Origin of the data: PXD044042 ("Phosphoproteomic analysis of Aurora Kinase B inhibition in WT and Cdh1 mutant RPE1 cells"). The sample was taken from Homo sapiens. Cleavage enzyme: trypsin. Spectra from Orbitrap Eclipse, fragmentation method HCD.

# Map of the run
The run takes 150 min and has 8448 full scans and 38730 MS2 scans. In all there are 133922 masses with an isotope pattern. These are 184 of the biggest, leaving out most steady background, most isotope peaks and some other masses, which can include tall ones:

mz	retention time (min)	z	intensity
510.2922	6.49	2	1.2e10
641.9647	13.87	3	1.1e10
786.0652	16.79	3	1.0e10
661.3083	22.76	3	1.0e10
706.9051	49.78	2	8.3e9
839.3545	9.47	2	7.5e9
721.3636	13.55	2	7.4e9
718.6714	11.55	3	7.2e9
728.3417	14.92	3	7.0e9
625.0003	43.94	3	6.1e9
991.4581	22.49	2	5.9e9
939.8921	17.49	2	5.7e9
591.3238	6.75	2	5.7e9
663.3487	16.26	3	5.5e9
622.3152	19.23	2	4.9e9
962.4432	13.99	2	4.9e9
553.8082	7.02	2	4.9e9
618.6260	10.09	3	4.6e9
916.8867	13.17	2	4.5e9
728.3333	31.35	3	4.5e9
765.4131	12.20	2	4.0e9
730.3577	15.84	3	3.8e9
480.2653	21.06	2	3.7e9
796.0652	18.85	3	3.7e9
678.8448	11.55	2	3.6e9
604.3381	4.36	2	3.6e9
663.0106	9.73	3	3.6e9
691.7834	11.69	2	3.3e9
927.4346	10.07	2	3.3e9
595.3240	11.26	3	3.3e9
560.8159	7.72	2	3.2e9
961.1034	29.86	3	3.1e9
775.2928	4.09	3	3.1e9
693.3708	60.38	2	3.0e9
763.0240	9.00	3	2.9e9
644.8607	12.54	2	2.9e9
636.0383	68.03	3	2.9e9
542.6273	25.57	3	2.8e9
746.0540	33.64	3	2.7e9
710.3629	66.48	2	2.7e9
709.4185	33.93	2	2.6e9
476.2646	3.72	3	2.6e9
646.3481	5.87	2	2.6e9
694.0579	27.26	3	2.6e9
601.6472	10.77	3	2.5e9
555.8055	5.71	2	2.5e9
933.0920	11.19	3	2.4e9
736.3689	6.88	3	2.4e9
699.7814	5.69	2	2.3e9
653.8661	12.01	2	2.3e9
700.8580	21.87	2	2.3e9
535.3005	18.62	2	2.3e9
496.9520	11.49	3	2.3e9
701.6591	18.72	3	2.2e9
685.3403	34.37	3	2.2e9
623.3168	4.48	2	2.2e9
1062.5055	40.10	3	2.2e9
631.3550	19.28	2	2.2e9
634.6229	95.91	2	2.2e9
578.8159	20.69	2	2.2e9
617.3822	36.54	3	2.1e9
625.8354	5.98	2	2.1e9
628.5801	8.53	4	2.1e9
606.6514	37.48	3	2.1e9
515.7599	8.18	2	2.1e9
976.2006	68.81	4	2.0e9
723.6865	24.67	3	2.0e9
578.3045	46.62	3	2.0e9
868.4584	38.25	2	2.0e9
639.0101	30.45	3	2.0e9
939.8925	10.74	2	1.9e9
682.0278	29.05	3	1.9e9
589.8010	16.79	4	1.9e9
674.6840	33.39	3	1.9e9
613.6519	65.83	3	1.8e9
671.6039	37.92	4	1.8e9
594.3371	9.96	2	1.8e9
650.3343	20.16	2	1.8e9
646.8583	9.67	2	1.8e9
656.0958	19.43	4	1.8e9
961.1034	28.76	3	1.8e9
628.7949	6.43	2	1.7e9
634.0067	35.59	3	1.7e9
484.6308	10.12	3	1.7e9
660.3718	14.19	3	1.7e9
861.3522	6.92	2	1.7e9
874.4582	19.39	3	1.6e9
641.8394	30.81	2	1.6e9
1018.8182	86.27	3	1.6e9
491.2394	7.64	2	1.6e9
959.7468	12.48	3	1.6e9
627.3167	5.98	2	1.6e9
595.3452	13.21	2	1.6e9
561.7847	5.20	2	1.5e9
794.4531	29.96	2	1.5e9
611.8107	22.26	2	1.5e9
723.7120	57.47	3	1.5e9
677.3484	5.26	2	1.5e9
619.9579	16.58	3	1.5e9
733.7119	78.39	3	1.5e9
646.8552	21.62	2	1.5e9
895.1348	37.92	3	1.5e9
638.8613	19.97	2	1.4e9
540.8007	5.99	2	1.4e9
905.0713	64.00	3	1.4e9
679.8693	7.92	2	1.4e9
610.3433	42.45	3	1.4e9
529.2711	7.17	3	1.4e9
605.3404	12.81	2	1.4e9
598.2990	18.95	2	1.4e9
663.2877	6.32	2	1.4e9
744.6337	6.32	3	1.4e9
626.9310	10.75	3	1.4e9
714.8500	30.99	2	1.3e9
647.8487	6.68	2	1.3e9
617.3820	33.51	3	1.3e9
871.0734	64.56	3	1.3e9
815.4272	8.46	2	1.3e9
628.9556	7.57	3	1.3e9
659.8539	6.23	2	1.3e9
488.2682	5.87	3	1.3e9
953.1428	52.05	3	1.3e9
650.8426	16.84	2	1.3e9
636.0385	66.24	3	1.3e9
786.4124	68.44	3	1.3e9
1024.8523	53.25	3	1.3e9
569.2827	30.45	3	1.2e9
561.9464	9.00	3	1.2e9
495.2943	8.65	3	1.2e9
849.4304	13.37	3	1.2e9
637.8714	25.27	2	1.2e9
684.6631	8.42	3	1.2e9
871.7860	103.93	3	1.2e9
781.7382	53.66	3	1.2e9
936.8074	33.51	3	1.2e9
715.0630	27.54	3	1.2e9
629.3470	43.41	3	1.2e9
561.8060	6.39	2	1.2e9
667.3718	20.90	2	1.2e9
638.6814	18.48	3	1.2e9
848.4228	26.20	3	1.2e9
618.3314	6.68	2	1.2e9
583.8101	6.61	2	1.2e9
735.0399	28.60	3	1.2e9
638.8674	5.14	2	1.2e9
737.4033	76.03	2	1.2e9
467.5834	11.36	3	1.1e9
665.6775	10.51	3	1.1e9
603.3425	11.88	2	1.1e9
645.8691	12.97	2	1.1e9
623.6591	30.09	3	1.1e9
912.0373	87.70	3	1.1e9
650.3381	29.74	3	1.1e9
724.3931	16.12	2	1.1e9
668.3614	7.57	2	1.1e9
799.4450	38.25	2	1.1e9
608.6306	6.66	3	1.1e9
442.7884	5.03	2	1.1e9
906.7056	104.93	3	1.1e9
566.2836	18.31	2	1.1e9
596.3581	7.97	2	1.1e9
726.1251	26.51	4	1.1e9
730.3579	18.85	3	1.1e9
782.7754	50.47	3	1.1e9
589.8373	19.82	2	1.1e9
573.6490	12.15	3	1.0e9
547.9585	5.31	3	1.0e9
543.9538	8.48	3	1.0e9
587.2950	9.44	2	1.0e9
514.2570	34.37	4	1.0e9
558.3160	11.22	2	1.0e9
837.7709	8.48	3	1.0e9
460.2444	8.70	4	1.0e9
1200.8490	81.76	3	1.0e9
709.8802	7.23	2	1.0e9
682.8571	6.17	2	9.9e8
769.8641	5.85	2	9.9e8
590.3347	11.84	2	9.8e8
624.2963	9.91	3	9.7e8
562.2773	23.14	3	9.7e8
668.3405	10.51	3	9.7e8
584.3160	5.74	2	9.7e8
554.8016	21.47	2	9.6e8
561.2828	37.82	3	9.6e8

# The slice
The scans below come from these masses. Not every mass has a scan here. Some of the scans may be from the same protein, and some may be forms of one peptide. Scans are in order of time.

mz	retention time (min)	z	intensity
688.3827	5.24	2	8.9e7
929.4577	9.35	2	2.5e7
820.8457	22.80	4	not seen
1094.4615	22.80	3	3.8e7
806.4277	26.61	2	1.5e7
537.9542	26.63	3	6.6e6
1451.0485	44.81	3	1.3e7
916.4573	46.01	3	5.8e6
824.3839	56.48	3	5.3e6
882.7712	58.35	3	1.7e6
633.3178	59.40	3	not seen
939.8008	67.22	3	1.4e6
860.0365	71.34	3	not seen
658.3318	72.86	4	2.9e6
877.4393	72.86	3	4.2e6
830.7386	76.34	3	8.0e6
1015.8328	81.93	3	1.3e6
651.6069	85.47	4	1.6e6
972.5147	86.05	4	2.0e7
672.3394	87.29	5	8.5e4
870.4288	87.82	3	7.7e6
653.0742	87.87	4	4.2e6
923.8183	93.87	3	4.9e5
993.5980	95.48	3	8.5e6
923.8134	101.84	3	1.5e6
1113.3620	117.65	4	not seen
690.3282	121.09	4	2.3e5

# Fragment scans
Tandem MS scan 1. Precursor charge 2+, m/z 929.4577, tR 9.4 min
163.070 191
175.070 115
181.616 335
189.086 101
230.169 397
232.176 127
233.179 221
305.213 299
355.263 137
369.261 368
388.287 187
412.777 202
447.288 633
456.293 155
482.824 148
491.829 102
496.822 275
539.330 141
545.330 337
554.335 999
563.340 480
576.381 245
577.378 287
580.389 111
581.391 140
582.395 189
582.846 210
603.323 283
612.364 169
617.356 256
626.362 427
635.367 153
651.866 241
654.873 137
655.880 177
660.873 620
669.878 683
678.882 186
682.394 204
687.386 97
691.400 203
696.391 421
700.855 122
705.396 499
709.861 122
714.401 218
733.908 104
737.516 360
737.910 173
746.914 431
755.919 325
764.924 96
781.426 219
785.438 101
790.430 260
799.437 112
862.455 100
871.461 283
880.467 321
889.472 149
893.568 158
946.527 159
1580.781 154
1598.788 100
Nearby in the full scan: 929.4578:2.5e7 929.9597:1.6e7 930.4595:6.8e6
Peptide candidates: unidentified

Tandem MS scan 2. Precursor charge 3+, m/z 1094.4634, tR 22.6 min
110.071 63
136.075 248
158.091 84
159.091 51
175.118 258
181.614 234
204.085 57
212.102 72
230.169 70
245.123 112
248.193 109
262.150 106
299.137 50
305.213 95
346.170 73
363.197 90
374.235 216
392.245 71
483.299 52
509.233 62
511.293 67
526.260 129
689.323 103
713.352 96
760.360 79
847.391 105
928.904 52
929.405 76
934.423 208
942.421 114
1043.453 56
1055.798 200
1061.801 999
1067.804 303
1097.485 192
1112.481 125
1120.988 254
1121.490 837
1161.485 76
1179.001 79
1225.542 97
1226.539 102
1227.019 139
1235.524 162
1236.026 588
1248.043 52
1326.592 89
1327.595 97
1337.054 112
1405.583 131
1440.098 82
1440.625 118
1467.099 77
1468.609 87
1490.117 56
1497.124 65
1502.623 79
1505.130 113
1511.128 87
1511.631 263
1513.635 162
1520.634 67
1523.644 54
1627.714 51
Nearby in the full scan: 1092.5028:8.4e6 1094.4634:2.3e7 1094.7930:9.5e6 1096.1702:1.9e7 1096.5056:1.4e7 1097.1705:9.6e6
Peptide candidates:
* (+304.21)-SHS(+79.97)DNDRPNC(+57.02)SWNTQYSSAYYTSR as its M+1 isotope 0.85
* (+304.21)-S(+79.97)HSDNDRPNC(+57.02)SWNTQYSSAYYTSR as its M+1 isotope 0.15
From: Isoform 3 of Serine/arginine-rich splicing factor 10 (SRSF10, O75494-3)
Peak labels, assuming the first: 1121.490 is y18++ isotope, 1236.026 is y20++ isotope, 175.118 is y1+, 1120.988 is y18++, 136.075 is immonium Y, 934.423 is y8+, 1097.485 is y9+, 1235.524 is y20++, 1227.019 is y20-NH3++, 526.260 is y4+, 1112.481 is y18-NH3++, 1440.625 is y12+, 942.421 is b6-H3PO4+, 245.123 is y2-NH3+, 262.150 is y2+, 847.391 is y7+, 689.323 is y5+, 1226.539 is y10+ isotope, 1327.595 is y11+ isotope, 1225.542 is y10+, 713.352 is b4-H3PO4+, 305.213 is tag ion, 363.197 is y3+, 1326.592 is y11+, 158.091 is y1-NH3+, 760.360 is y6+, 929.405 is b13-H3PO4++ isotope, 346.170 is y3-NH3+, 392.245 is b1+, 511.293 is b2-H2O+, 110.071 is immonium H, 509.233 is y4-NH3+, 1043.453 is b15-H3PO4++, 928.904 is b13-H3PO4++, 159.091 is immonium W

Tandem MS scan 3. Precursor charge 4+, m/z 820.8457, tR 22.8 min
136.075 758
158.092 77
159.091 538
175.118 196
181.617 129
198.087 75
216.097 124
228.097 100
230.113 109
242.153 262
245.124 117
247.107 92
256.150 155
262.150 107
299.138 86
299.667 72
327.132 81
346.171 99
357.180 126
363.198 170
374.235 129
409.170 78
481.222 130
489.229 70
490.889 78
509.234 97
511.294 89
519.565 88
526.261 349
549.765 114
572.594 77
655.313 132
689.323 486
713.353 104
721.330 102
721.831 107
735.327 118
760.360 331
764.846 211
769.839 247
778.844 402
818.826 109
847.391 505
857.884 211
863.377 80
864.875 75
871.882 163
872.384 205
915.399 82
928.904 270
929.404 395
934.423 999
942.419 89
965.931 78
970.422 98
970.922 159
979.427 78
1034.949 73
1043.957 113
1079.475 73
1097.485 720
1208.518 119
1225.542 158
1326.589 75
Peptide candidates:
* (+304.21)-S(+79.97)HSDNDRPNC(+57.02)SWNTQYSSAYYTSR 0.98
From: Isoform 3 of Serine/arginine-rich splicing factor 10 (SRSF10, O75494-3)
Peak labels: 934.423 is y8+, 136.075 is immonium Y, 1097.485 is y9+, 159.091 is immonium W, 847.391 is y7+, 689.323 is y5+, 778.844 is b11-H3PO4++, 929.404 is b13-H3PO4++ isotope, 526.261 is y4+, 760.360 is y6+, 928.904 is b13-H3PO4++, 872.384 is b12-H3PO4++ isotope, 175.118 is y1+, 363.198 is y3+, 871.882 is b12-H3PO4++, 1225.542 is y10+, 256.150 is b2-H3PO4++, 655.313 is b9-H3PO4++, 357.180 is b4-H3PO4++, 216.097 is NT internal, 1208.518 is y10-NH3+, 735.327 is b10-H3PO4++, 245.124 is y2-NH3+, 549.765 is b7-H3PO4++, 230.113 is TQ internal, 818.826 is b11-H2O++, 262.150 is y2+, 713.353 is b4-H3PO4+, 346.171 is y3-NH3+, 509.234 is y4-NH3+, 511.294 is b2-H3PO4+, 942.419 is b6-H3PO4+, 299.138 is YY-CO internal, 327.132 is YY internal, 979.427 is b14-H3PO4++, 409.170 is YSSA internal, 158.092 is y1-NH3+, 198.087 is NT-H2O internal, 1326.589 is y11+, 1079.475 is y9-H2O+, 299.667 is b3-H3PO4++

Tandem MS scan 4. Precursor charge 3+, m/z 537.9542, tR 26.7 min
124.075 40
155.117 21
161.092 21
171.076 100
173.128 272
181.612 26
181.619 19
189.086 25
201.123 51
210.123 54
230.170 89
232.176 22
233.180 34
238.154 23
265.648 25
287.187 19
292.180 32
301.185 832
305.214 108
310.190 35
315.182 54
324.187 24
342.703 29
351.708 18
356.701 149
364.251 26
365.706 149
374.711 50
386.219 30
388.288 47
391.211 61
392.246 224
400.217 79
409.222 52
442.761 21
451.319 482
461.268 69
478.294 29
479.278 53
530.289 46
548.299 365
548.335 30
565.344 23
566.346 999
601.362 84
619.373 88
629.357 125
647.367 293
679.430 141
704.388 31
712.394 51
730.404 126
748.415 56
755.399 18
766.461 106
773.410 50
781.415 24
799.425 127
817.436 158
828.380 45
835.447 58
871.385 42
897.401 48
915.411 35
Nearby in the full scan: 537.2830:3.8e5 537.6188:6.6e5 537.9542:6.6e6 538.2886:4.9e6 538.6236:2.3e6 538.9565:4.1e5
Peptide candidates:
* (+304.21)-SSS(+79.97)VTSIDK(+304.21) 0.95
From: Syntaxin-binding protein 5 (STXBP5, Q5T5C0)
Peak labels: 566.346 is y2+, 451.319 is y1+, 548.299 is b3-H3PO4+, 647.367 is b4-H3PO4+, 173.128 is VT-CO internal, 392.246 is b1+, 679.430 is y3+, 305.214 is tag ion, 766.461 is y4+, 171.076 is TS-H2O internal, 461.268 is b2-H2O+, 835.447 is b6-H3PO4+, 748.415 is b5-H3PO4+, 479.278 is b2+, 201.123 is VT internal, 828.380 is b5-H2O+, 915.411 is b6-H2O+, 548.335 is y2-H2O+, 364.251 is a1+, 189.086 is TS internal, 161.092 is TS-CO internal

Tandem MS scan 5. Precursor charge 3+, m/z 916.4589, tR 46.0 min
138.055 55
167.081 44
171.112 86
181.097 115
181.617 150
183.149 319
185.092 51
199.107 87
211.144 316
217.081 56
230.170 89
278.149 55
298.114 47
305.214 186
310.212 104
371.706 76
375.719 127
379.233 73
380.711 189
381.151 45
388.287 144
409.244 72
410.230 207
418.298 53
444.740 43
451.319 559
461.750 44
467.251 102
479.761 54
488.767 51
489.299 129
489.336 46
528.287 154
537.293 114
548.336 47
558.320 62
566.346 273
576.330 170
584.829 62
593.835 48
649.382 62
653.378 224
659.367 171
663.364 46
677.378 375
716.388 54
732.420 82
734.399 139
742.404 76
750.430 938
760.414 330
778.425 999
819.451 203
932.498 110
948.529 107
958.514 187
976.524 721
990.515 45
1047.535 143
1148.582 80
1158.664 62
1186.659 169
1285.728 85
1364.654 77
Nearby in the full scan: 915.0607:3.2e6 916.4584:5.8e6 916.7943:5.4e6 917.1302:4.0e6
Peptide candidates:
* (+304.21)-PSSTTPTPLVSETGGNS(+79.97)PSDK(+304.21) 0.99
From: Glutamine and serine-rich protein 1 (QSER1, Q2KHR3)
Peak labels: 778.425 is b5+, 750.430 is y4+, 976.524 is b7+, 451.319 is y1+, 677.378 is b4+, 760.414 is b5-H2O+, 183.149 is PL-CO internal, 211.144 is PL internal, 566.346 is y2+, 653.378 is y3+, 410.230 is y5-H3PO4++, 819.451 is y5-H3PO4+, 958.514 is b7-H2O+, 305.214 is tag ion, 659.367 is b4-H2O+, 576.330 is b3+, 1186.659 is b9+, 1047.535 is y8-H3PO4+, 489.299 is b2+, 375.719 is y4++, 181.097 is TP-H2O internal, 948.529 is a7+, 310.212 is PLV internal, 467.251 is y6-H3PO4++, 199.107 is TP internal, 171.112 is TP-CO internal, 1285.728 is b10+, 732.420 is y4-H2O+, 1148.582 is y9-H3PO4+, 1364.654 is y11-H3PO4+, 409.244 is PTPL internal, 1158.664 is a9+, 649.382 is a4+, 558.320 is b3-H2O+, 217.081 is SE internal, 185.092 is PS internal, 548.336 is a3+, 990.515 is y7-H3PO4+, 167.081 is PS-H2O internal

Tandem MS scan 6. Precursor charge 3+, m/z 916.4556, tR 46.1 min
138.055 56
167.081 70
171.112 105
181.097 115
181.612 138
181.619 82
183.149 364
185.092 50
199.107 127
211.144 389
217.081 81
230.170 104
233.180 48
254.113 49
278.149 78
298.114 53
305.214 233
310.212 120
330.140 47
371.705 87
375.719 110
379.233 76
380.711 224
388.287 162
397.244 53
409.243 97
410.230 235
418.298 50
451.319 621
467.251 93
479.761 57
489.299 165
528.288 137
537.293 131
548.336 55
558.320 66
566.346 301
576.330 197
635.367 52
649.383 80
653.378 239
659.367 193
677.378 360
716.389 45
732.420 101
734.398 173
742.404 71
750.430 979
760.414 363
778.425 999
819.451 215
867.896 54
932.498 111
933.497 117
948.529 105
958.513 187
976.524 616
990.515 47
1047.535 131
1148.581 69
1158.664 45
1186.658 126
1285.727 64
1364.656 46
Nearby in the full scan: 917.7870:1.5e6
The same precursor as scan 5 and at about the same time. Recurring here: scan 5's b7+, b9+, b10+, y1+, y2+, y3+, y4+ and y4++.
Peptide candidates:
* (+304.21)-PSSTTPTPLVSETGGNS(+79.97)PSDK(+304.21) 0.99
From: Glutamine and serine-rich protein 1 (QSER1, Q2KHR3)
Peak labels: 778.425 is b5+, 750.430 is y4+, 451.319 is y1+, 976.524 is b7+, 211.144 is PL internal, 183.149 is PL-CO internal, 760.414 is b5-H2O+, 677.378 is b4+, 566.346 is y2+, 653.378 is y3+, 410.230 is y5-H3PO4++, 305.214 is tag ion, 819.451 is y5-H3PO4+, 576.330 is b3+, 659.367 is b4-H2O+, 958.513 is b7-H2O+, 489.299 is b2+, 1047.535 is y8-H3PO4+, 199.107 is TP internal, 1186.658 is b9+, 310.212 is PLV internal, 933.497 is y6-H3PO4+, 181.097 is TP-H2O internal, 375.719 is y4++, 171.112 is TP-CO internal, 948.529 is a7+, 732.420 is y4-H2O+, 409.243 is PTPL internal, 467.251 is y6-H3PO4++, 217.081 is SE internal, 649.383 is a4+, 167.081 is PS-H2O internal, 1148.581 is y9-H3PO4+, 558.320 is b3-H2O+, 1285.727 is b10+, 548.336 is a3+, 397.244 is PLVS internal, 635.367 is y3-H2O+, 185.092 is PS internal, 990.515 is y7-H3PO4+, 330.140 is TGGN internal, 1364.656 is y11-H3PO4+, 1158.664 is a9+

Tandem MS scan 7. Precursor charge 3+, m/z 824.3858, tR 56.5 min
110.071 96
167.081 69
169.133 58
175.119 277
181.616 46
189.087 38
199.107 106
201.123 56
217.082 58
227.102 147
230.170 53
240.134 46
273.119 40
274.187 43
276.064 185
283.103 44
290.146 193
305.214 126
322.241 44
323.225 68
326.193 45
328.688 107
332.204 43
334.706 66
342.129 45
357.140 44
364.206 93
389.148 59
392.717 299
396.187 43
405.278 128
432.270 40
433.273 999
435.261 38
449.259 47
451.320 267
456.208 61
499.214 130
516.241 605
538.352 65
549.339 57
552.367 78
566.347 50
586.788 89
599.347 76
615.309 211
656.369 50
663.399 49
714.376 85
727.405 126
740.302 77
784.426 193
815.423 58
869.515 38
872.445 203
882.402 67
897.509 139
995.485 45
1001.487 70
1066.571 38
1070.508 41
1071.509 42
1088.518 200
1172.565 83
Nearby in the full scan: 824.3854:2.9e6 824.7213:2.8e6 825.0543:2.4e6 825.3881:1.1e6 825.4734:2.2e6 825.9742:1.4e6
Peptide candidates:
* (+304.21)-QPS(+79.97)GAGLC(+57.02)DISEGTVVPEDR 0.99
From: Syntaxin-binding protein 5 (STXBP5, Q5T5C0)
Peak labels: 433.273 is b1+, 516.241 is y4+, 175.119 is y1+, 615.309 is y5+, 872.445 is y8+, 1088.518 is y10+, 784.426 is b6-H3PO4+, 290.146 is y2+, 276.064 is C(+57.02)D internal, 227.102 is PE internal, 897.509 is b7-H3PO4+, 499.214 is y4-NH3+, 405.278 is a1+, 305.214 is tag ion, 727.405 is b5-H3PO4+, 199.107 is PE-CO internal, 714.376 is y6+, 1172.565 is b9-H3PO4+, 599.347 is b3-H3PO4+, 1001.487 is y9+, 882.402 is b6+, 389.148 is LC(+57.02)D internal, 217.082 is SE internal, 815.423 is y7+, 201.123 is IS internal, 656.369 is b4-H3PO4+, 995.485 is b7+, 342.129 is PED internal, 1071.509 is y10-H2O+ isotope, 1070.508 is y10-H2O+, 273.119 is y2-NH3+, 189.087 is SE-CO internal

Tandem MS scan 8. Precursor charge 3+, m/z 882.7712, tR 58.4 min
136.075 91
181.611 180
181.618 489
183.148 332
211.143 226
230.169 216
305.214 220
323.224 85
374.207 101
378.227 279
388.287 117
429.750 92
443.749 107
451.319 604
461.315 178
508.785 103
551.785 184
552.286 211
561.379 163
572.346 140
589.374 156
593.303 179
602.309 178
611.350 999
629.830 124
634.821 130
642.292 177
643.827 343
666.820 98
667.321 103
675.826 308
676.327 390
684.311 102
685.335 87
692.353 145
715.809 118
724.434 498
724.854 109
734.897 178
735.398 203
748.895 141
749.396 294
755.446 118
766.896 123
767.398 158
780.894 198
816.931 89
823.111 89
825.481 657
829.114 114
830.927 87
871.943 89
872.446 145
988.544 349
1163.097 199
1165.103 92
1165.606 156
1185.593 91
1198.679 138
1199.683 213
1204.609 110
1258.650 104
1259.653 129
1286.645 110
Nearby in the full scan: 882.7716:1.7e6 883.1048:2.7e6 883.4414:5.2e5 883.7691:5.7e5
Peptide candidates:
* (+304.21)-RQPS(+79.97)MSETM(+15.99)PLYTLC(+57.02)K(+304.21) 0.98
From: RNA polymerase II subunit A C-terminal domain phosphatase (CTDP1, Q9Y5B0)
Peak labels: 611.350 is y2+, 825.481 is y4+, 451.319 is y1+, 724.434 is y3+, 676.327 is b9-H3PO4++ isotope, 988.544 is y5+, 183.148 is PL-CO internal, 675.826 is b9-H3PO4++, 378.227 is b4-H3PO4++, 211.143 is PL internal, 305.214 is tag ion, 552.286 is b7-H3PO4++ isotope, 780.894 is b11-H3PO4++, 551.785 is b7-H3PO4++, 461.315 is b1+, 602.309 is b8-H3PO4++, 642.292 is b8-H2O++, 561.379 is a2+, 589.374 is b2+, 572.346 is b2-NH3+, 1198.679 is y7+, 755.446 is b4-H3PO4+, 715.809 is b9-H2O++, 443.749 is b5-H3PO4++, 374.207 is PLY internal, 136.075 is immonium Y

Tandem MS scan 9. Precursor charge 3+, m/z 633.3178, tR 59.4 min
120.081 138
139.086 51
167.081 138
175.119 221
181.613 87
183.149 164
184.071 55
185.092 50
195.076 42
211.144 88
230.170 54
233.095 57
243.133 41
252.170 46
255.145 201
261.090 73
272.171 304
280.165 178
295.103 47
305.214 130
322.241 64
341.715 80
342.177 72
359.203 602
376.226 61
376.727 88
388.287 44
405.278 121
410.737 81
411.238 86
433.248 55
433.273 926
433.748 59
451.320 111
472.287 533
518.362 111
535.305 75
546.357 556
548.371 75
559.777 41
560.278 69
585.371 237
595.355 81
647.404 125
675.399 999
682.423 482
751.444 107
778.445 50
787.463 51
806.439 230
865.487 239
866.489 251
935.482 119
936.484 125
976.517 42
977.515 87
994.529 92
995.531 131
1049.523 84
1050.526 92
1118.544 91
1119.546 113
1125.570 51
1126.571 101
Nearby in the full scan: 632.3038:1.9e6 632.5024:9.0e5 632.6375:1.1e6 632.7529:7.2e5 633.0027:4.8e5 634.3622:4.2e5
Peptide candidates:
* (+304.21)-QLEMENS(+79.97)PLLSPR 0.99
From: Band 4.1-like protein 5 (EPB41L5, Q9HCM4)
Peak labels: 675.399 is b3+, 433.273 is b1+, 359.203 is y3+, 546.357 is b2+, 472.287 is y4+, 682.423 is y6+, 272.171 is y2+, 866.489 is y8-H3PO4+ isotope, 865.487 is y8-H3PO4+, 585.371 is y5+, 806.439 is b4+, 175.119 is y1+, 255.145 is y2-NH3+, 183.149 is PL-CO internal, 167.081 is SP-H2O internal, 305.214 is tag ion, 936.484 is b5+ isotope, 647.404 is a3+, 405.278 is a1+, 935.482 is b5+, 1119.546 is b7-H3PO4+ isotope, 518.362 is a2+, 751.444 is y7-H3PO4+, 1050.526 is b6+ isotope, 994.529 is y9-H3PO4+, 1118.544 is b7-H3PO4+, 211.144 is PL internal, 1049.523 is b6+, 341.715 is y6++, 261.090 is EM internal, 342.177 is y3-NH3+, 376.226 is y7-H3PO4++, 433.748 is y8-H3PO4++ isotope, 233.095 is EM-CO internal, 433.248 is y8-H3PO4++, 1125.570 is y10-H3PO4+, 185.092 is SP internal, 778.445 is a4+, 243.133 is LE internal

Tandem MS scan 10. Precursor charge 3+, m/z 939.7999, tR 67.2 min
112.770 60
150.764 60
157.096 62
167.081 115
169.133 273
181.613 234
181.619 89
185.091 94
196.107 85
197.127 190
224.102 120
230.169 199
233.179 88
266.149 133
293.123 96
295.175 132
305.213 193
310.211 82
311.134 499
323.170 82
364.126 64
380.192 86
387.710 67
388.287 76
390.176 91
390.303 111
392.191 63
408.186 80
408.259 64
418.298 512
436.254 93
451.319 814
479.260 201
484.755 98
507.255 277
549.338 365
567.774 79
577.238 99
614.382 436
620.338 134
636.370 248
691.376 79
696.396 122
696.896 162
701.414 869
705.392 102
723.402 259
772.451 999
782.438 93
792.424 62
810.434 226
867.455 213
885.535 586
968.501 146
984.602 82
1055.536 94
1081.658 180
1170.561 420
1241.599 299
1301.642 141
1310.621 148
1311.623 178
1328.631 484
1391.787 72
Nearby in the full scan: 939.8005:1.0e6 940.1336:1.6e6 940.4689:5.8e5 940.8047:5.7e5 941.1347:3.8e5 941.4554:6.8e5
Peptide candidates:
* (+304.21)-LMSSSGTSDASPSGS(+79.97)PVLASYK(+304.21) 0.80
* (+304.21)-LMSSSGTSDASPS(+79.97)GSPVLASYK(+304.21) 0.20
From: Coiled-coil domain-containing protein 92 (CCDC92, Q53HC0)
Peak labels, assuming the first: 772.451 is y4+, 701.414 is y3+, 451.319 is y1+, 885.535 is y5+, 418.298 is b1+, 1328.631 is b11+, 614.382 is y2+, 1170.561 is b9+, 549.338 is b2+, 1241.599 is b10+, 169.133 is PV-CO internal, 723.402 is b4+, 636.370 is b3+, 810.434 is b5+, 867.455 is b6+, 305.213 is tag ion, 197.127 is PV internal, 1081.658 is y7+, 1311.623 is b11-H2O+ isotope, 696.896 is y11-H3PO4++ isotope, 1310.621 is b11-H2O+, 968.501 is b7+, 696.396 is y11-H3PO4++, 167.081 is SP-H2O internal, 390.303 is a1+, 705.392 is b4-H2O+, 185.091 is SP internal, 1055.536 is b8+, 782.438 is a5+, 984.602 is y6+, 310.211 is PVL internal, 1391.787 is y11-H3PO4+, 364.126 is S(+79.97)PV internal, 157.096 is SP-CO internal, 792.424 is b5-H2O+

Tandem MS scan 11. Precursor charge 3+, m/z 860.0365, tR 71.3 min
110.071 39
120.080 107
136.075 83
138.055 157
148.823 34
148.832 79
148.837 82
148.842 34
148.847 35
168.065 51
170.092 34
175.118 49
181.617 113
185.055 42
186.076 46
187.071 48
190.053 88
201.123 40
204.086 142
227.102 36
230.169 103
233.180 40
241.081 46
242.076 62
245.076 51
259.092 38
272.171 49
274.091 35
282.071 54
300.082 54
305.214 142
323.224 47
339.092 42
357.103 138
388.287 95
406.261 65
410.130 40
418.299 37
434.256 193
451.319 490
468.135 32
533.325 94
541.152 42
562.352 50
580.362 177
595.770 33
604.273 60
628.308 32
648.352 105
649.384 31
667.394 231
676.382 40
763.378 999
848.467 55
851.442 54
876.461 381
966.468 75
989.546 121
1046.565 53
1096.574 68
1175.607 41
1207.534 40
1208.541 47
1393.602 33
Peptide candidates:
* (+304.21)-EVDDILGEGS(+79.97)DDS(+79.97)DSEK(+304.21) 0.98
From: RNA polymerase II subunit A C-terminal domain phosphatase (CTDP1, Q9Y5B0)
Peak labels: 763.378 is b4+, 451.319 is y1+, 876.461 is b5+, 667.394 is y3+, 434.256 is b1+, 580.362 is y2+, 305.214 is tag ion, 989.546 is b6+, 648.352 is b3+, 533.325 is b2+, 966.468 is y6-H3PO4+, 406.261 is a1+, 848.467 is a5+, 851.442 is y5-H3PO4+, 1046.565 is b7+, 562.352 is y2-H2O+, 187.071 is GE internal, 1175.607 is b8+, 649.384 is y3-H2O+

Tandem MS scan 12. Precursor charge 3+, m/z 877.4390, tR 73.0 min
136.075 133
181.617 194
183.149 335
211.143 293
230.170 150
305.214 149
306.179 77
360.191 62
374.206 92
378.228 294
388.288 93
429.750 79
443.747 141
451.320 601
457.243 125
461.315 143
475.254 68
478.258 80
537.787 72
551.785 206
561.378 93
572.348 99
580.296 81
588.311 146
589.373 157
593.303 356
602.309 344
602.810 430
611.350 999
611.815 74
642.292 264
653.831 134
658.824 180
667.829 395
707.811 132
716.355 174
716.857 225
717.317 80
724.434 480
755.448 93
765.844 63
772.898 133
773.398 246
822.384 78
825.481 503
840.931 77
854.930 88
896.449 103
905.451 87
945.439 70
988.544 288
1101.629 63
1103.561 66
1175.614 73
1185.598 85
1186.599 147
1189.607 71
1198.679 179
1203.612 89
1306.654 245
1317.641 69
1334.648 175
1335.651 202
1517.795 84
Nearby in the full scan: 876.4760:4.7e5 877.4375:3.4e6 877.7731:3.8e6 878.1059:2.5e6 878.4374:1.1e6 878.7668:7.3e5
Relative to scan 8, this peptide measures about 16.00 Da lighter. Recurring here: scan 8's b1+, b2+, y1+, y2+, y3+, y4+, y5+ and y7+.
Peptide candidates:
* (+304.21)-RQPS(+79.97)MSETMPLYTLC(+57.02)K(+304.21) 0.99
From: RNA polymerase II subunit A C-terminal domain phosphatase (CTDP1, Q9Y5B0)
Peak labels: 611.350 is y2+, 451.320 is y1+, 825.481 is y4+, 724.434 is y3+, 602.810 is b8-H3PO4++ isotope, 667.829 is b9-H3PO4++, 602.309 is b8-H3PO4++, 183.149 is PL-CO internal, 378.228 is b4-H3PO4++, 211.143 is PL internal, 988.544 is y5+, 642.292 is b8-H2O++, 773.398 is b11-H3PO4++ isotope, 716.857 is b10-H3PO4++ isotope, 551.785 is b7-H3PO4++, 1335.651 is b9-H3PO4+ isotope, 1198.679 is y7+, 1334.648 is b9-H3PO4+, 716.355 is b10-H3PO4++, 589.373 is b2+, 305.214 is tag ion, 461.315 is b1+, 443.747 is b5-H3PO4++, 136.075 is immonium Y, 772.898 is b11-H3PO4++, 707.811 is b9-H2O++, 572.348 is b2-NH3+, 561.378 is a2+, 755.448 is b4-H3PO4+, 374.206 is PLY internal, 1203.612 is b8-H3PO4+, 306.179 is y2++, 475.254 is PLYT internal, 1101.629 is y6+

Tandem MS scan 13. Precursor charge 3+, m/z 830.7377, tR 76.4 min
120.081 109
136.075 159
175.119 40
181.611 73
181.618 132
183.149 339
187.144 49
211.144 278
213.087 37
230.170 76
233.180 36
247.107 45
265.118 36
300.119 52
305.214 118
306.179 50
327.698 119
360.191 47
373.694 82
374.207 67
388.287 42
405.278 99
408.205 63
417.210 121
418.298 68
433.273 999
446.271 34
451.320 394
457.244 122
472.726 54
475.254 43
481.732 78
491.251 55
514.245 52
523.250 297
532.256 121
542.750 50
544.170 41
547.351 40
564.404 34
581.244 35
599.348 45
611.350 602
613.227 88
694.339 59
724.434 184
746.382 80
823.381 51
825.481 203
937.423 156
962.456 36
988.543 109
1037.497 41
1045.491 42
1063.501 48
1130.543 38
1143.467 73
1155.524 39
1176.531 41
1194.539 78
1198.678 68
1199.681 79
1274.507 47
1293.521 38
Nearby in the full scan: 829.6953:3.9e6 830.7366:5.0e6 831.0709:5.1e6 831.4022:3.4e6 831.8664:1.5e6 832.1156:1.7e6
Compared with scan 8, this peptide measures about 156.10 Da lighter. The peaks in common include that scan's y1+, y2+, y3+, y4+, y5+ and y7+. Moved by the same mass: scan 8's b2+ to 433.273 (b1+ here).
Peptide candidates:
* (+304.21)-QPS(+79.97)M(+15.99)SETMPLYTLC(+57.02)K(+304.21) 0.95
* (+304.21)-QPSM(+15.99)S(+79.97)ETMPLYTLC(+57.02)K(+304.21) 0.05
From: RNA polymerase II subunit A C-terminal domain phosphatase (CTDP1, Q9Y5B0)
Peak labels, assuming the first: 433.273 is b1+, 611.350 is y2+, 451.320 is y1+, 183.149 is PL-CO internal, 211.144 is PL internal, 825.481 is y4+, 724.434 is y3+, 136.075 is immonium Y, 305.214 is tag ion, 988.543 is y5+, 405.278 is a1+, 746.382 is b4-H3PO4+, 1199.681 is y7+ isotope, 1194.539 is b8-H3PO4+, 1143.467 is b7-H2O+, 1198.678 is y7+, 374.207 is PLY internal, 306.179 is y2++, 1063.501 is b7-H3PO4+, 1274.507 is b8-H2O+, 599.348 is b3-H3PO4+, 247.107 is YT-H2O internal, 475.254 is PLYT internal, 265.118 is YT internal, 962.456 is b6-H3PO4+

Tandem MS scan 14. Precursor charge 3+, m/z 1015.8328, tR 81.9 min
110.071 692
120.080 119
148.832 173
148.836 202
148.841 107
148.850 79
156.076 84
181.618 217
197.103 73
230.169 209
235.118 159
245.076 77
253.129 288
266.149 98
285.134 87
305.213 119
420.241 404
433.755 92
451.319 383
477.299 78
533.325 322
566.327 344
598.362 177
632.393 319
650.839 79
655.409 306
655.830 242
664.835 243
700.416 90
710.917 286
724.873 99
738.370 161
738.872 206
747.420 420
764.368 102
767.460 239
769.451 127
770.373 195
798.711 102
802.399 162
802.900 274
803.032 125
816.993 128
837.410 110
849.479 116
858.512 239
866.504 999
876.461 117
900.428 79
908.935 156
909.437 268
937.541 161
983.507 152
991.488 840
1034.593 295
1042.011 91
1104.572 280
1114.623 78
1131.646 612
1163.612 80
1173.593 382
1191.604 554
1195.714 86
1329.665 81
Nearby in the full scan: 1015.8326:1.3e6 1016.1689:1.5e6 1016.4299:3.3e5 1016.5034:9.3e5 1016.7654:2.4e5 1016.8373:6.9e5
Peptide candidates:
* (+304.21)-DLVDEDLSHFQSGS(+79.97)PPAPNGFK(+304.21) 0.80
* (+304.21)-DLVDEDLSHFQS(+79.97)GSPPAPNGFK(+304.21) 0.20
From: Ubiquitin carboxyl-terminal hydrolase 53 (USP53, Q70EK8)
Peak labels, assuming the first: 866.504 is y5+, 991.488 is b6+, 110.071 is immonium H, 1131.646 is y8+, 1191.604 is b8+, 747.420 is b4+, 420.241 is b1+, 451.319 is y1+, 1173.593 is b8-H2O+, 566.327 is y8++, 533.325 is b2+, 632.393 is b3+, 655.409 is y3+, 1034.593 is y7+, 1104.572 is b7+, 802.900 is b11++ isotope, 909.437 is b14-H3PO4++ isotope, 664.835 is b9++, 655.830 is b9-H2O++, 738.872 is b10++ isotope, 802.399 is b11++, 937.541 is y6+, 738.370 is b10++, 908.935 is b14-H3PO4++, 769.451 is y4+, 120.080 is immonium F, 305.213 is tag ion, 876.461 is b5+, 849.479 is y5-NH3+, 266.149 is PPA internal, 433.755 is y5++, 285.134 is HF internal, 1163.612 is a8+, 1114.623 is y8-NH3+, 245.076 is DE internal

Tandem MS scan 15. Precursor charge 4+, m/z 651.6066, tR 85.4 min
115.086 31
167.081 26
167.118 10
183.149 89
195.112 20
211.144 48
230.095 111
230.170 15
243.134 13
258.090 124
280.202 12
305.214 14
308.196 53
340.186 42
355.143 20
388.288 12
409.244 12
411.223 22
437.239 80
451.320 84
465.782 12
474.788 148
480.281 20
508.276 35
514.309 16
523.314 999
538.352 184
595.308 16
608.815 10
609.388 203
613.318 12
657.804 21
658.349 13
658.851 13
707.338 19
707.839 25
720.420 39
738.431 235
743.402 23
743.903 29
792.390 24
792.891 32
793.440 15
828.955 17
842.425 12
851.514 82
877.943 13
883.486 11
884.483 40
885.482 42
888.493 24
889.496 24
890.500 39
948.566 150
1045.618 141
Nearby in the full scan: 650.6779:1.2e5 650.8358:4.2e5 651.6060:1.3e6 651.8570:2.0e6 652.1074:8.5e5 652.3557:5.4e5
Peptide candidates:
* (+304.21)-S(+79.97)NSRLEDQVIGVALQASK(+304.21) 0.45
* (+304.21)-SNS(+79.97)RLEDQVIGVALQASK(+304.21) 0.40
From: Glutamine and serine-rich protein 1 (QSER1, Q2KHR3)
Peak labels, assuming the first: 609.388 is y3+, 538.352 is y2+, 451.320 is y1+, 720.420 is y4-NH3+, 792.891 is b11++ isotope, 743.903 is b11-H3PO4++ isotope, 707.839 is b9++ isotope, 792.390 is b11++, 743.402 is b11-H3PO4++, 657.804 is b8++, 707.338 is b9++, 305.214 is tag ion, 658.851 is b9-H3PO4++ isotope, 658.349 is b9-H3PO4++, 608.815 is b8-H3PO4++

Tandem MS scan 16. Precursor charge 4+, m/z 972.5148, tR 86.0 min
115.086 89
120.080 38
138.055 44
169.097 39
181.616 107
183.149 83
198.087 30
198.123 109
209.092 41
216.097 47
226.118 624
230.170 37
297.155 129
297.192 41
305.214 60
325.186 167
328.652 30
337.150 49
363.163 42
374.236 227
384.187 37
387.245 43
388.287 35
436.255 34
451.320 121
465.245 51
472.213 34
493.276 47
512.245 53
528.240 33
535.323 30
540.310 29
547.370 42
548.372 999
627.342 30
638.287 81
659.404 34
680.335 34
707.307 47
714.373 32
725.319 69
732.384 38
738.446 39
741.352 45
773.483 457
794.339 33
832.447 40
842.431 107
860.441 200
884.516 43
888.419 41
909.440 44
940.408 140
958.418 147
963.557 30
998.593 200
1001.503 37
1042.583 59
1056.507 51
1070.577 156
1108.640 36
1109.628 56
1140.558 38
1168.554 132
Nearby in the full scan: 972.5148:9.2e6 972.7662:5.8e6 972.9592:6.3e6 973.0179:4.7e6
Peptide candidates:
* (+304.21)-C(+57.02)AGNHIIQTQLMNDLLVGIRVS(+79.97)MM(+15.99)LVQK(+304.21) 0.20
* (+304.21)-C(+57.02)AGNHIIQTQLMNDLLVGIRVS(+79.97)M(+15.99)MLVQK(+304.21) 0.10
* (+304.21)-C(+57.02)AGNHIIQTQLM(+15.99)NDLLVGIRVS(+79.97)MMLVQK(+304.21) 0.05
From: tRNA (32-2'-O)-methyltransferase regulator THADA (THADA, Q6YHU6), if the peptide is right
Peak labels, assuming the first: 1070.577 is b7+, 451.320 is y1+, 305.214 is tag ion, 1042.583 is y15-H2O++, 465.245 is b1+, 714.373 is b10++

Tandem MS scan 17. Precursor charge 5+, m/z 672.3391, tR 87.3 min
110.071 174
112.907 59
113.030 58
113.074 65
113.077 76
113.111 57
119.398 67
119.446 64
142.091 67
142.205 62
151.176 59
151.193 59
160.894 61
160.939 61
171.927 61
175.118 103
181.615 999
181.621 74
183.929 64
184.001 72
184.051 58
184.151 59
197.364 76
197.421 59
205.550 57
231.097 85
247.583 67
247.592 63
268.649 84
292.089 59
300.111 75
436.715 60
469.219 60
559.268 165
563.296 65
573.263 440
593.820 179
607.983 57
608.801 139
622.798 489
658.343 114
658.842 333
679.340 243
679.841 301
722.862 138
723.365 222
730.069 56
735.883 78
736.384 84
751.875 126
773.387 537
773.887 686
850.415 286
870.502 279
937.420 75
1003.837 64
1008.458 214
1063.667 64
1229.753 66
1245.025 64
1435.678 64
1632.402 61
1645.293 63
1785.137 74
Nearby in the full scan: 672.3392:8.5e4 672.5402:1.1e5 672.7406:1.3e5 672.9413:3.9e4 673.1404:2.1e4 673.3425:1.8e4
Peptide candidates:
* (+304.21)-EEMQDAHVILNDITEEC(+57.02)RPPSSLITR 0.99
From: Integrin-linked kinase-associated serine/threonine phosphatase 2C (ILKAP, Q9H0C8)
Peak labels: 773.887 is y13++ isotope, 773.387 is y13++, 622.798 is b8++, 573.263 is b7++, 679.841 is b9++ isotope, 850.415 is b12++, 870.502 is y8+, 679.340 is b9++, 723.365 is y12++ isotope, 1008.458 is b6+, 593.820 is y10++, 110.071 is immonium H, 722.862 is y12++, 658.343 is y11++, 175.118 is y1+, 736.384 is b10++ isotope, 735.883 is b10++, 937.420 is b5+, 563.296 is b2+

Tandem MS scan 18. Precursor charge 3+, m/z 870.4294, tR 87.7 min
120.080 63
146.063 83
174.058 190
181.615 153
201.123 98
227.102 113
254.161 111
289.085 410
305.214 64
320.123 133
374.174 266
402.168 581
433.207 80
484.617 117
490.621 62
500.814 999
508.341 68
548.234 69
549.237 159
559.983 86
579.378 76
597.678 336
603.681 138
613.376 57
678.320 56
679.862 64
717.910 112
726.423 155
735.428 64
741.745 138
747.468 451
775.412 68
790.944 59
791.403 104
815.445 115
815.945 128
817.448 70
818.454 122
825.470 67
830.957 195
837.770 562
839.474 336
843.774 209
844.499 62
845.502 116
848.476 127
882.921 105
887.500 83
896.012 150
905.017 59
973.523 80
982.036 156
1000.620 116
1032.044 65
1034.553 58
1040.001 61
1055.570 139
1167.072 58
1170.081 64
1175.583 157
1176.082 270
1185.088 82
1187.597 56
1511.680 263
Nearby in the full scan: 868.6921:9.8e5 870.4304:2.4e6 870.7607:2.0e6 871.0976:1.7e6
Peptide candidates:
* (+42.01)-MDLFGDLPEPERS(+79.97)PRPAAGK(+304.21) 0.99
From: Integrin-linked kinase-associated serine/threonine phosphatase 2C (ILKAP, Q9H0C8)
Peak labels: 500.814 is y7++, 402.168 is b3+, 837.770 is prec-H3PO4+++, 747.468 is y5+, 289.085 is b2+, 839.474 is y13-H3PO4++, 374.174 is a3+, 1511.680 is b13-H3PO4+, 174.058 is b1+, 549.237 is b4+, 982.036 is y16-H3PO4++, 726.423 is y11-H3PO4++, 896.012 is y14-H3PO4++, 1055.570 is y17-H3PO4++, 320.123 is FGD internal, 1000.620 is y7+, 227.102 is PE internal, 254.161 is PR internal, 882.921 is b15-H3PO4++, 146.063 is a1+, 433.207 is DLFG internal, 579.378 is y3+, 508.341 is y2+, 775.412 is y11++, 305.214 is tag ion, 120.080 is immonium F, 790.944 is y12-H3PO4++, 613.376 is y9-H3PO4++

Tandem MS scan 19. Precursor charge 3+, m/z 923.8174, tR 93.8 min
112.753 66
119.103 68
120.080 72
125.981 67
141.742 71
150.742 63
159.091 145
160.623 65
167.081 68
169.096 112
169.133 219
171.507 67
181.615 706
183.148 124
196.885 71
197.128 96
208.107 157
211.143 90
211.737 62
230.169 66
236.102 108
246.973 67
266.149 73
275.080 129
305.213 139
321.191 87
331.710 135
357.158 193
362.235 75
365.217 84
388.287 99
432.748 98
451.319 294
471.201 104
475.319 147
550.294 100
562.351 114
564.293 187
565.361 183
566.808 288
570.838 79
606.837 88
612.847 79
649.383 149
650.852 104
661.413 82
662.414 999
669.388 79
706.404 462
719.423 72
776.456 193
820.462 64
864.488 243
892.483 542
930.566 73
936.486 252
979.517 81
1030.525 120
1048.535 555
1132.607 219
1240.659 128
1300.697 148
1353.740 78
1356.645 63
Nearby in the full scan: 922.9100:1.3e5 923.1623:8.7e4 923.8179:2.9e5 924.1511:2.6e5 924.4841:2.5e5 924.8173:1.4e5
Peptide candidates:
* (+304.21)-GLSSGWSS(+79.97)PLLPAPVC(+57.02)NPNK(+304.21) 0.98
From: PAS domain-containing serine/threonine-protein kinase (PASK, Q96RG2)
Peak labels: 662.414 is y3+, 1048.535 is b8-H3PO4+, 892.483 is b6+, 706.404 is b5+, 451.319 is y1+, 566.808 is y7++, 936.486 is y5+, 864.488 is a6+, 1132.607 is y7+, 169.133 is PV-CO internal, 776.456 is y4+, 357.158 is PVC(+57.02) internal, 565.361 is y2+, 649.383 is b4+, 1300.697 is y9+, 475.319 is b2+, 159.091 is immonium W, 305.213 is tag ion, 331.710 is y3++, 275.080 is C(+57.02)N internal, 183.148 is PL-CO internal, 562.351 is b3+, 169.096 is PA internal, 471.201 is PVC(+57.02)N internal, 650.852 is y9++, 197.128 is PV internal, 211.143 is PL internal, 365.217 is PAPV internal, 979.517 is b7+, 362.235 is b1+, 266.149 is PAP internal, 1356.645 is b10+

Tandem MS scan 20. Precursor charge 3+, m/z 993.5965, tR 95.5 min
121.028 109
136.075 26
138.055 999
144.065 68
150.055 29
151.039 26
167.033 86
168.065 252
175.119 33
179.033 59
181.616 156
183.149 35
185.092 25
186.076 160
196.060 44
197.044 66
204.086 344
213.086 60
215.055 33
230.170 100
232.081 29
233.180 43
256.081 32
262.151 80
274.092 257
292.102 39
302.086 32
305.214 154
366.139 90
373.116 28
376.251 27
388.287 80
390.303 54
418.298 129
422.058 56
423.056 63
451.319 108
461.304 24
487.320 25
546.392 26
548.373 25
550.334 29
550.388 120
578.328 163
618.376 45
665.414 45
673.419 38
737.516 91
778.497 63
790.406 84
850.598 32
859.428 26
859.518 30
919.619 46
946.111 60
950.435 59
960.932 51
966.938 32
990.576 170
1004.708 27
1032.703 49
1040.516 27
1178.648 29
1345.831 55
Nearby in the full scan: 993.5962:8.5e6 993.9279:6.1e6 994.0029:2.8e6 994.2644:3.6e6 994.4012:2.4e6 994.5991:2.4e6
Peptide candidates:
* (+304.21)-K(+304.21)LS(+79.97)LPTDLK(+304.21)PDLDVK(+304.21) 0.90
* (+304.21)-K(+304.21)LSLPT(+79.97)DLK(+304.21)PDLDVK(+304.21) 0.05
From: Syntaxin-binding protein 5 (STXBP5, Q5T5C0)
Peak labels, assuming the first: 990.576 is y6+, 305.214 is tag ion, 550.388 is y2+, 451.319 is y1+, 737.516 is b1+, 778.497 is y4+, 946.111 is b9-H3PO4++, 1345.831 is b7-H3PO4+, 960.932 is prec-H3PO4+++, 1032.703 is b4-H3PO4+, 919.619 is b3-H3PO4+, 665.414 is y3+, 673.419 is b7-H3PO4++, 850.598 is b2+

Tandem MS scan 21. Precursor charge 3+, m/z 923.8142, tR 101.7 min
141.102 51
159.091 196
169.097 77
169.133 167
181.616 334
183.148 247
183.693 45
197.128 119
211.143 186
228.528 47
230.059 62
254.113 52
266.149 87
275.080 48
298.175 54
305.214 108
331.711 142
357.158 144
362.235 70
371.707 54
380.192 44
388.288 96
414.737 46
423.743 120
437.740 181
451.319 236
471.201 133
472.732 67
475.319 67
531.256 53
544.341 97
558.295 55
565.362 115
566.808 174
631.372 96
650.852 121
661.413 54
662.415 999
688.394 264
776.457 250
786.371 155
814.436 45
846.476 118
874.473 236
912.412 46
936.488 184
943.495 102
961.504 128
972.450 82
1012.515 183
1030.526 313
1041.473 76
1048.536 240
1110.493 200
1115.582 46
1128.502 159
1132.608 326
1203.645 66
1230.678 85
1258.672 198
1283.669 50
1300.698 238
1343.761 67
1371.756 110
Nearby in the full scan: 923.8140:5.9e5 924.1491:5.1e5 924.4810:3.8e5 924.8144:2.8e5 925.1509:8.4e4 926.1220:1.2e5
Same precursor as scan 19, but 8 min later. A modification may sit on another residue here, which would move the fragments between the two sites. Shared peaks include scan 19's y3+, y3++, y4+, y5+, y7+, y7++, y9+ and y9++.
Peptide candidates:
* (+304.21)-GLS(+79.97)SGWSSPLLPAPVC(+57.02)NPNK(+304.21) 0.80
* (+304.21)-GLSS(+79.97)GWSSPLLPAPVC(+57.02)NPNK(+304.21) 0.15
From: PAS domain-containing serine/threonine-protein kinase (PASK, Q96RG2)
Peak labels, assuming the first: 662.415 is y3+, 1132.608 is y7+, 688.394 is b5-H3PO4+, 776.457 is y4+, 183.148 is PL-CO internal, 1048.536 is b8-H3PO4+, 1300.698 is y9+, 451.319 is y1+, 874.473 is b6-H3PO4+, 1258.672 is b10-H3PO4+, 159.091 is immonium W, 211.143 is PL internal, 936.488 is y5+, 566.808 is y7++, 169.133 is PV-CO internal, 1128.502 is b8-H2O+, 786.371 is b5+, 357.158 is PVC(+57.02) internal, 331.711 is y3++, 471.201 is PVC(+57.02)N internal, 961.504 is b7-H3PO4+, 650.852 is y9++, 197.128 is PV internal, 565.362 is y2+, 1371.756 is b11-H3PO4+, 305.214 is tag ion, 544.341 is b3-H3PO4+, 631.372 is b4-H3PO4+, 266.149 is PAP internal, 972.450 is b6+, 169.097 is PA internal, 1041.473 is b7-H2O+, 362.235 is b1+, 475.319 is b2+, 1203.645 is y8+, 558.295 is y7-NH3++, 298.175 is SPL internal, 141.102 is PA-CO internal, 1283.669 is y9-NH3+, 275.080 is C(+57.02)N internal, 1115.582 is y7-NH3+

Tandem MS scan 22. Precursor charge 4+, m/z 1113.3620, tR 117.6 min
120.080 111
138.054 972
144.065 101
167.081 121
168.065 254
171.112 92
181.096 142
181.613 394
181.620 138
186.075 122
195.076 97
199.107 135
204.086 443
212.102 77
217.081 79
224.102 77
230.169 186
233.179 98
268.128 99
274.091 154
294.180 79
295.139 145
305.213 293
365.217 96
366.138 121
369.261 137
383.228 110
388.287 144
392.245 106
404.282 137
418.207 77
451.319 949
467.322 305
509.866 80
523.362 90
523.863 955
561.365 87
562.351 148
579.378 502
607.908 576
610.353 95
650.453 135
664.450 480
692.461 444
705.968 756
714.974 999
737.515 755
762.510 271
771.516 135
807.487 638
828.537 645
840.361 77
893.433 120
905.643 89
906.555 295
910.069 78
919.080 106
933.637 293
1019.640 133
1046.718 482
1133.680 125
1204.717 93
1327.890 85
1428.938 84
Peptide candidates:
* (+304.21)-K(+304.21)PVLPALTINPTIAEGPS(+79.97)PTSEGASEANLVDLQK(+304.21) 0.50
* (+304.21)-K(+304.21)PVLPALTINPTIAEGPSPTSEGAS(+79.97)EANLVDLQK(+304.21) 0.10
* (+304.21)-K(+304.21)PVLPALTINPTIAEGPSPTS(+79.97)EGASEANLVDLQK(+304.21) 0.10
* (+304.21)-K(+304.21)PVLPALTINPT(+79.97)IAEGPSPTSEGASEANLVDLQK(+304.21) 0.10
From: Dual specificity mitogen-activated protein kinase kinase 2 (MAP2K2, P36507)
Peak labels, assuming the first: 714.974 is b8++, 523.863 is b4++, 451.319 is y1+, 705.968 is b8-H2O++, 737.515 is b1+, 828.537 is b10++, 807.487 is y4+, 607.908 is b6++, 579.378 is y2+, 1046.718 is b4+, 664.450 is b7++, 692.461 is y3+, 467.322 is b3++, 906.555 is y5+, 305.213 is tag ion, 933.637 is b3+, 762.510 is b9-H2O++, 562.351 is y2-NH3+, 181.096 is PT-H2O internal, 369.261 is b1++, 199.107 is PT internal, 771.516 is b9++, 1019.640 is y6+, 1133.680 is y7+, 383.228 is PALT internal, 919.080 is b12-NH3++, 610.353 is PALTIN internal, 1204.717 is y8+, 171.112 is PT-CO internal, 905.643 is a3+, 561.365 is y2-H2O+, 1327.890 is b7+, 1428.938 is b8+, 217.081 is SE internal, 212.102 is NP internal

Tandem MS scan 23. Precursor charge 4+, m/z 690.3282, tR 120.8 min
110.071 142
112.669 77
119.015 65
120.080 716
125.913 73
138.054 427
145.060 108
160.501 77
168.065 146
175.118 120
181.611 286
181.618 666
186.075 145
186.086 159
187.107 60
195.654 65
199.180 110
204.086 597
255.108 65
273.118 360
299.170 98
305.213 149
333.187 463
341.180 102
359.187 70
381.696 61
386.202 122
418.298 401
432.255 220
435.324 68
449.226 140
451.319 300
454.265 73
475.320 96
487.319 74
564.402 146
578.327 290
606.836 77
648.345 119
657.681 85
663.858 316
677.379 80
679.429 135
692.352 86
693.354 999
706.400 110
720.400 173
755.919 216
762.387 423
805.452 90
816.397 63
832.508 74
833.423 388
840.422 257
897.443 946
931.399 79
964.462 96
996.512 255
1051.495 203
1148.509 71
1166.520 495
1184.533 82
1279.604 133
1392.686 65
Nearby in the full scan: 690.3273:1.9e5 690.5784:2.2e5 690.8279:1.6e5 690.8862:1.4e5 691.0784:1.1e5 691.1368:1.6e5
Peptide candidates:
* (+304.21)-LC(+57.02)DFGVSGQLIDSMANS(+79.97)FVGTR 0.99
From: Dual specificity mitogen-activated protein kinase kinase 2 (MAP2K2, P36507) (or a close relative)
Peak labels: 693.354 is b3+, 897.443 is b5+, 120.080 is immonium F, 1166.520 is y11-H3PO4+, 333.187 is y3+, 762.387 is y7-H3PO4+, 418.298 is b1+, 833.423 is y8-H3PO4+, 273.118 is SGQ internal, 578.327 is b2+, 840.422 is b4+, 996.512 is b6+, 432.255 is y4+, 1051.495 is y10-H3PO4+, 186.086 is GQ internal, 305.213 is tag ion, 1279.604 is y12-H3PO4+, 386.202 is SGQL internal, 175.118 is y1+, 648.345 is y6-H3PO4+, 145.060 is SG internal, 299.170 is GQL internal, 964.462 is y9-H3PO4+, 931.399 is y8+, 255.108 is SGQ-H2O internal, 1392.686 is y13-H3PO4+, 381.696 is y7-H3PO4++, 187.107 is VS internal

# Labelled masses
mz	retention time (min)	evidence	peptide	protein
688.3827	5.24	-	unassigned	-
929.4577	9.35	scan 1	unassigned	-
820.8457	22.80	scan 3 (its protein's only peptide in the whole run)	(+304.21)-S(+79.97)HSDNDRPNC(+57.02)SWNTQYSSAYYTSR	SRSF10 (rests on one peptide)
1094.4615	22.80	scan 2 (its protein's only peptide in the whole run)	(+304.21)-SHS(+79.97)DNDRPNC(+57.02)SWNTQYSSAYYTSR as its M+1 isotope (site uncertain)	SRSF10 (rests on one peptide)
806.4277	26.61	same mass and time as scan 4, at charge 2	(+304.21)-SSS(+79.97)VTSIDK(+304.21)	STXBP5
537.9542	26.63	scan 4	(+304.21)-SSS(+79.97)VTSIDK(+304.21)	STXBP5
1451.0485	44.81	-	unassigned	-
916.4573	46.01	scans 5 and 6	(+304.21)-PSSTTPTPLVSETGGNS(+79.97)PSDK(+304.21)	QSER1
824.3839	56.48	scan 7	(+304.21)-QPS(+79.97)GAGLC(+57.02)DISEGTVVPEDR	STXBP5
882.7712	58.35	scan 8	(+304.21)-RQPS(+79.97)MSETM(+15.99)PLYTLC(+57.02)K(+304.21)	CTDP1
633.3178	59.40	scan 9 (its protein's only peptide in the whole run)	(+304.21)-QLEMENS(+79.97)PLLSPR	EPB41L5 (rests on one peptide)
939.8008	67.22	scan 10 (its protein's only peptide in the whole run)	(+304.21)-LMSSSGTSDASPSGS(+79.97)PVLASYK(+304.21) (site uncertain)	CCDC92 (rests on one peptide)
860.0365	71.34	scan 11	(+304.21)-EVDDILGEGS(+79.97)DDS(+79.97)DSEK(+304.21)	CTDP1
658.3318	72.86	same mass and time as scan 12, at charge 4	(+304.21)-RQPS(+79.97)MSETMPLYTLC(+57.02)K(+304.21)	CTDP1
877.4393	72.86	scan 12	(+304.21)-RQPS(+79.97)MSETMPLYTLC(+57.02)K(+304.21)	CTDP1
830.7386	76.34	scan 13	(+304.21)-QPS(+79.97)M(+15.99)SETMPLYTLC(+57.02)K(+304.21) (site uncertain)	CTDP1
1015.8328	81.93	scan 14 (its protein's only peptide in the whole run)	(+304.21)-DLVDEDLSHFQSGS(+79.97)PPAPNGFK(+304.21) (site uncertain)	USP53 (rests on one peptide)
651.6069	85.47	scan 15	(+304.21)-S(+79.97)NSRLEDQVIGVALQASK(+304.21) (site uncertain)	QSER1
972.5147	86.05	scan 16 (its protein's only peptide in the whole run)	(+304.21)-C(+57.02)AGNHIIQTQLMNDLLVGIRVS(+79.97)MM(+15.99)LVQK(+304.21) (only a guess)	THADA, if the peptide is right (rests on one peptide)
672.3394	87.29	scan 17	(+304.21)-EEMQDAHVILNDITEEC(+57.02)RPPSSLITR	ILKAP
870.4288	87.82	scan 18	(+42.01)-MDLFGDLPEPERS(+79.97)PRPAAGK(+304.21)	ILKAP
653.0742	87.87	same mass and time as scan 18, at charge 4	(+42.01)-MDLFGDLPEPERS(+79.97)PRPAAGK(+304.21)	ILKAP
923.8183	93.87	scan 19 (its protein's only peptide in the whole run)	(+304.21)-GLSSGWSS(+79.97)PLLPAPVC(+57.02)NPNK(+304.21)	PASK (rests on one peptide)
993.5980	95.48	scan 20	(+304.21)-K(+304.21)LS(+79.97)LPTDLK(+304.21)PDLDVK(+304.21) (site uncertain)	STXBP5
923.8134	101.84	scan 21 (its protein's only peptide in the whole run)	(+304.21)-GLS(+79.97)SGWSSPLLPAPVC(+57.02)NPNK(+304.21) (site uncertain)	PASK (rests on one peptide)
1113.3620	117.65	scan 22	(+304.21)-K(+304.21)PVLPALTINPTIAEGPS(+79.97)PTSEGASEANLVDLQK(+304.21) (site uncertain)	MAP2K2
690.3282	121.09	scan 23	(+304.21)-LC(+57.02)DFGVSGQLIDSMANS(+79.97)FVGTR	MAP2K2 (or a close relative)

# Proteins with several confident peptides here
- Scans 4, 7 and 20: 3 peptides of Syntaxin-binding protein 5 (STXBP5, Q5T5C0). These scans cover residues 690-709, 757-771 and 780-788 of its 1151 residues.
- Scans 5, 6 and 15: 2 peptides of Glutamine and serine-rich protein 1 (QSER1, Q2KHR3). These scans cover residues 613-630 and 1195-1215 of its 1735 residues.
- Scans 8, 11, 12 and 13: 3 peptides of RNA polymerase II subunit A C-terminal domain phosphatase (CTDP1, Q9Y5B0). These scans cover residues 836-851 and 860-876 of its 961 residues.
- Scans 17 and 18: 2 peptides of Integrin-linked kinase-associated serine/threonine phosphatase 2C (ILKAP, Q9H0C8). These scans cover residues 1-20 and 119-144 of its 392 residues.
- Scans 22 and 23: 2 peptides of Dual specificity mitogen-activated protein kinase kinase 2 (MAP2K2, P36507). These scans cover residues 6-39 and 210-231 of its 400 residues. 1 of the peptides could also come from a close relative.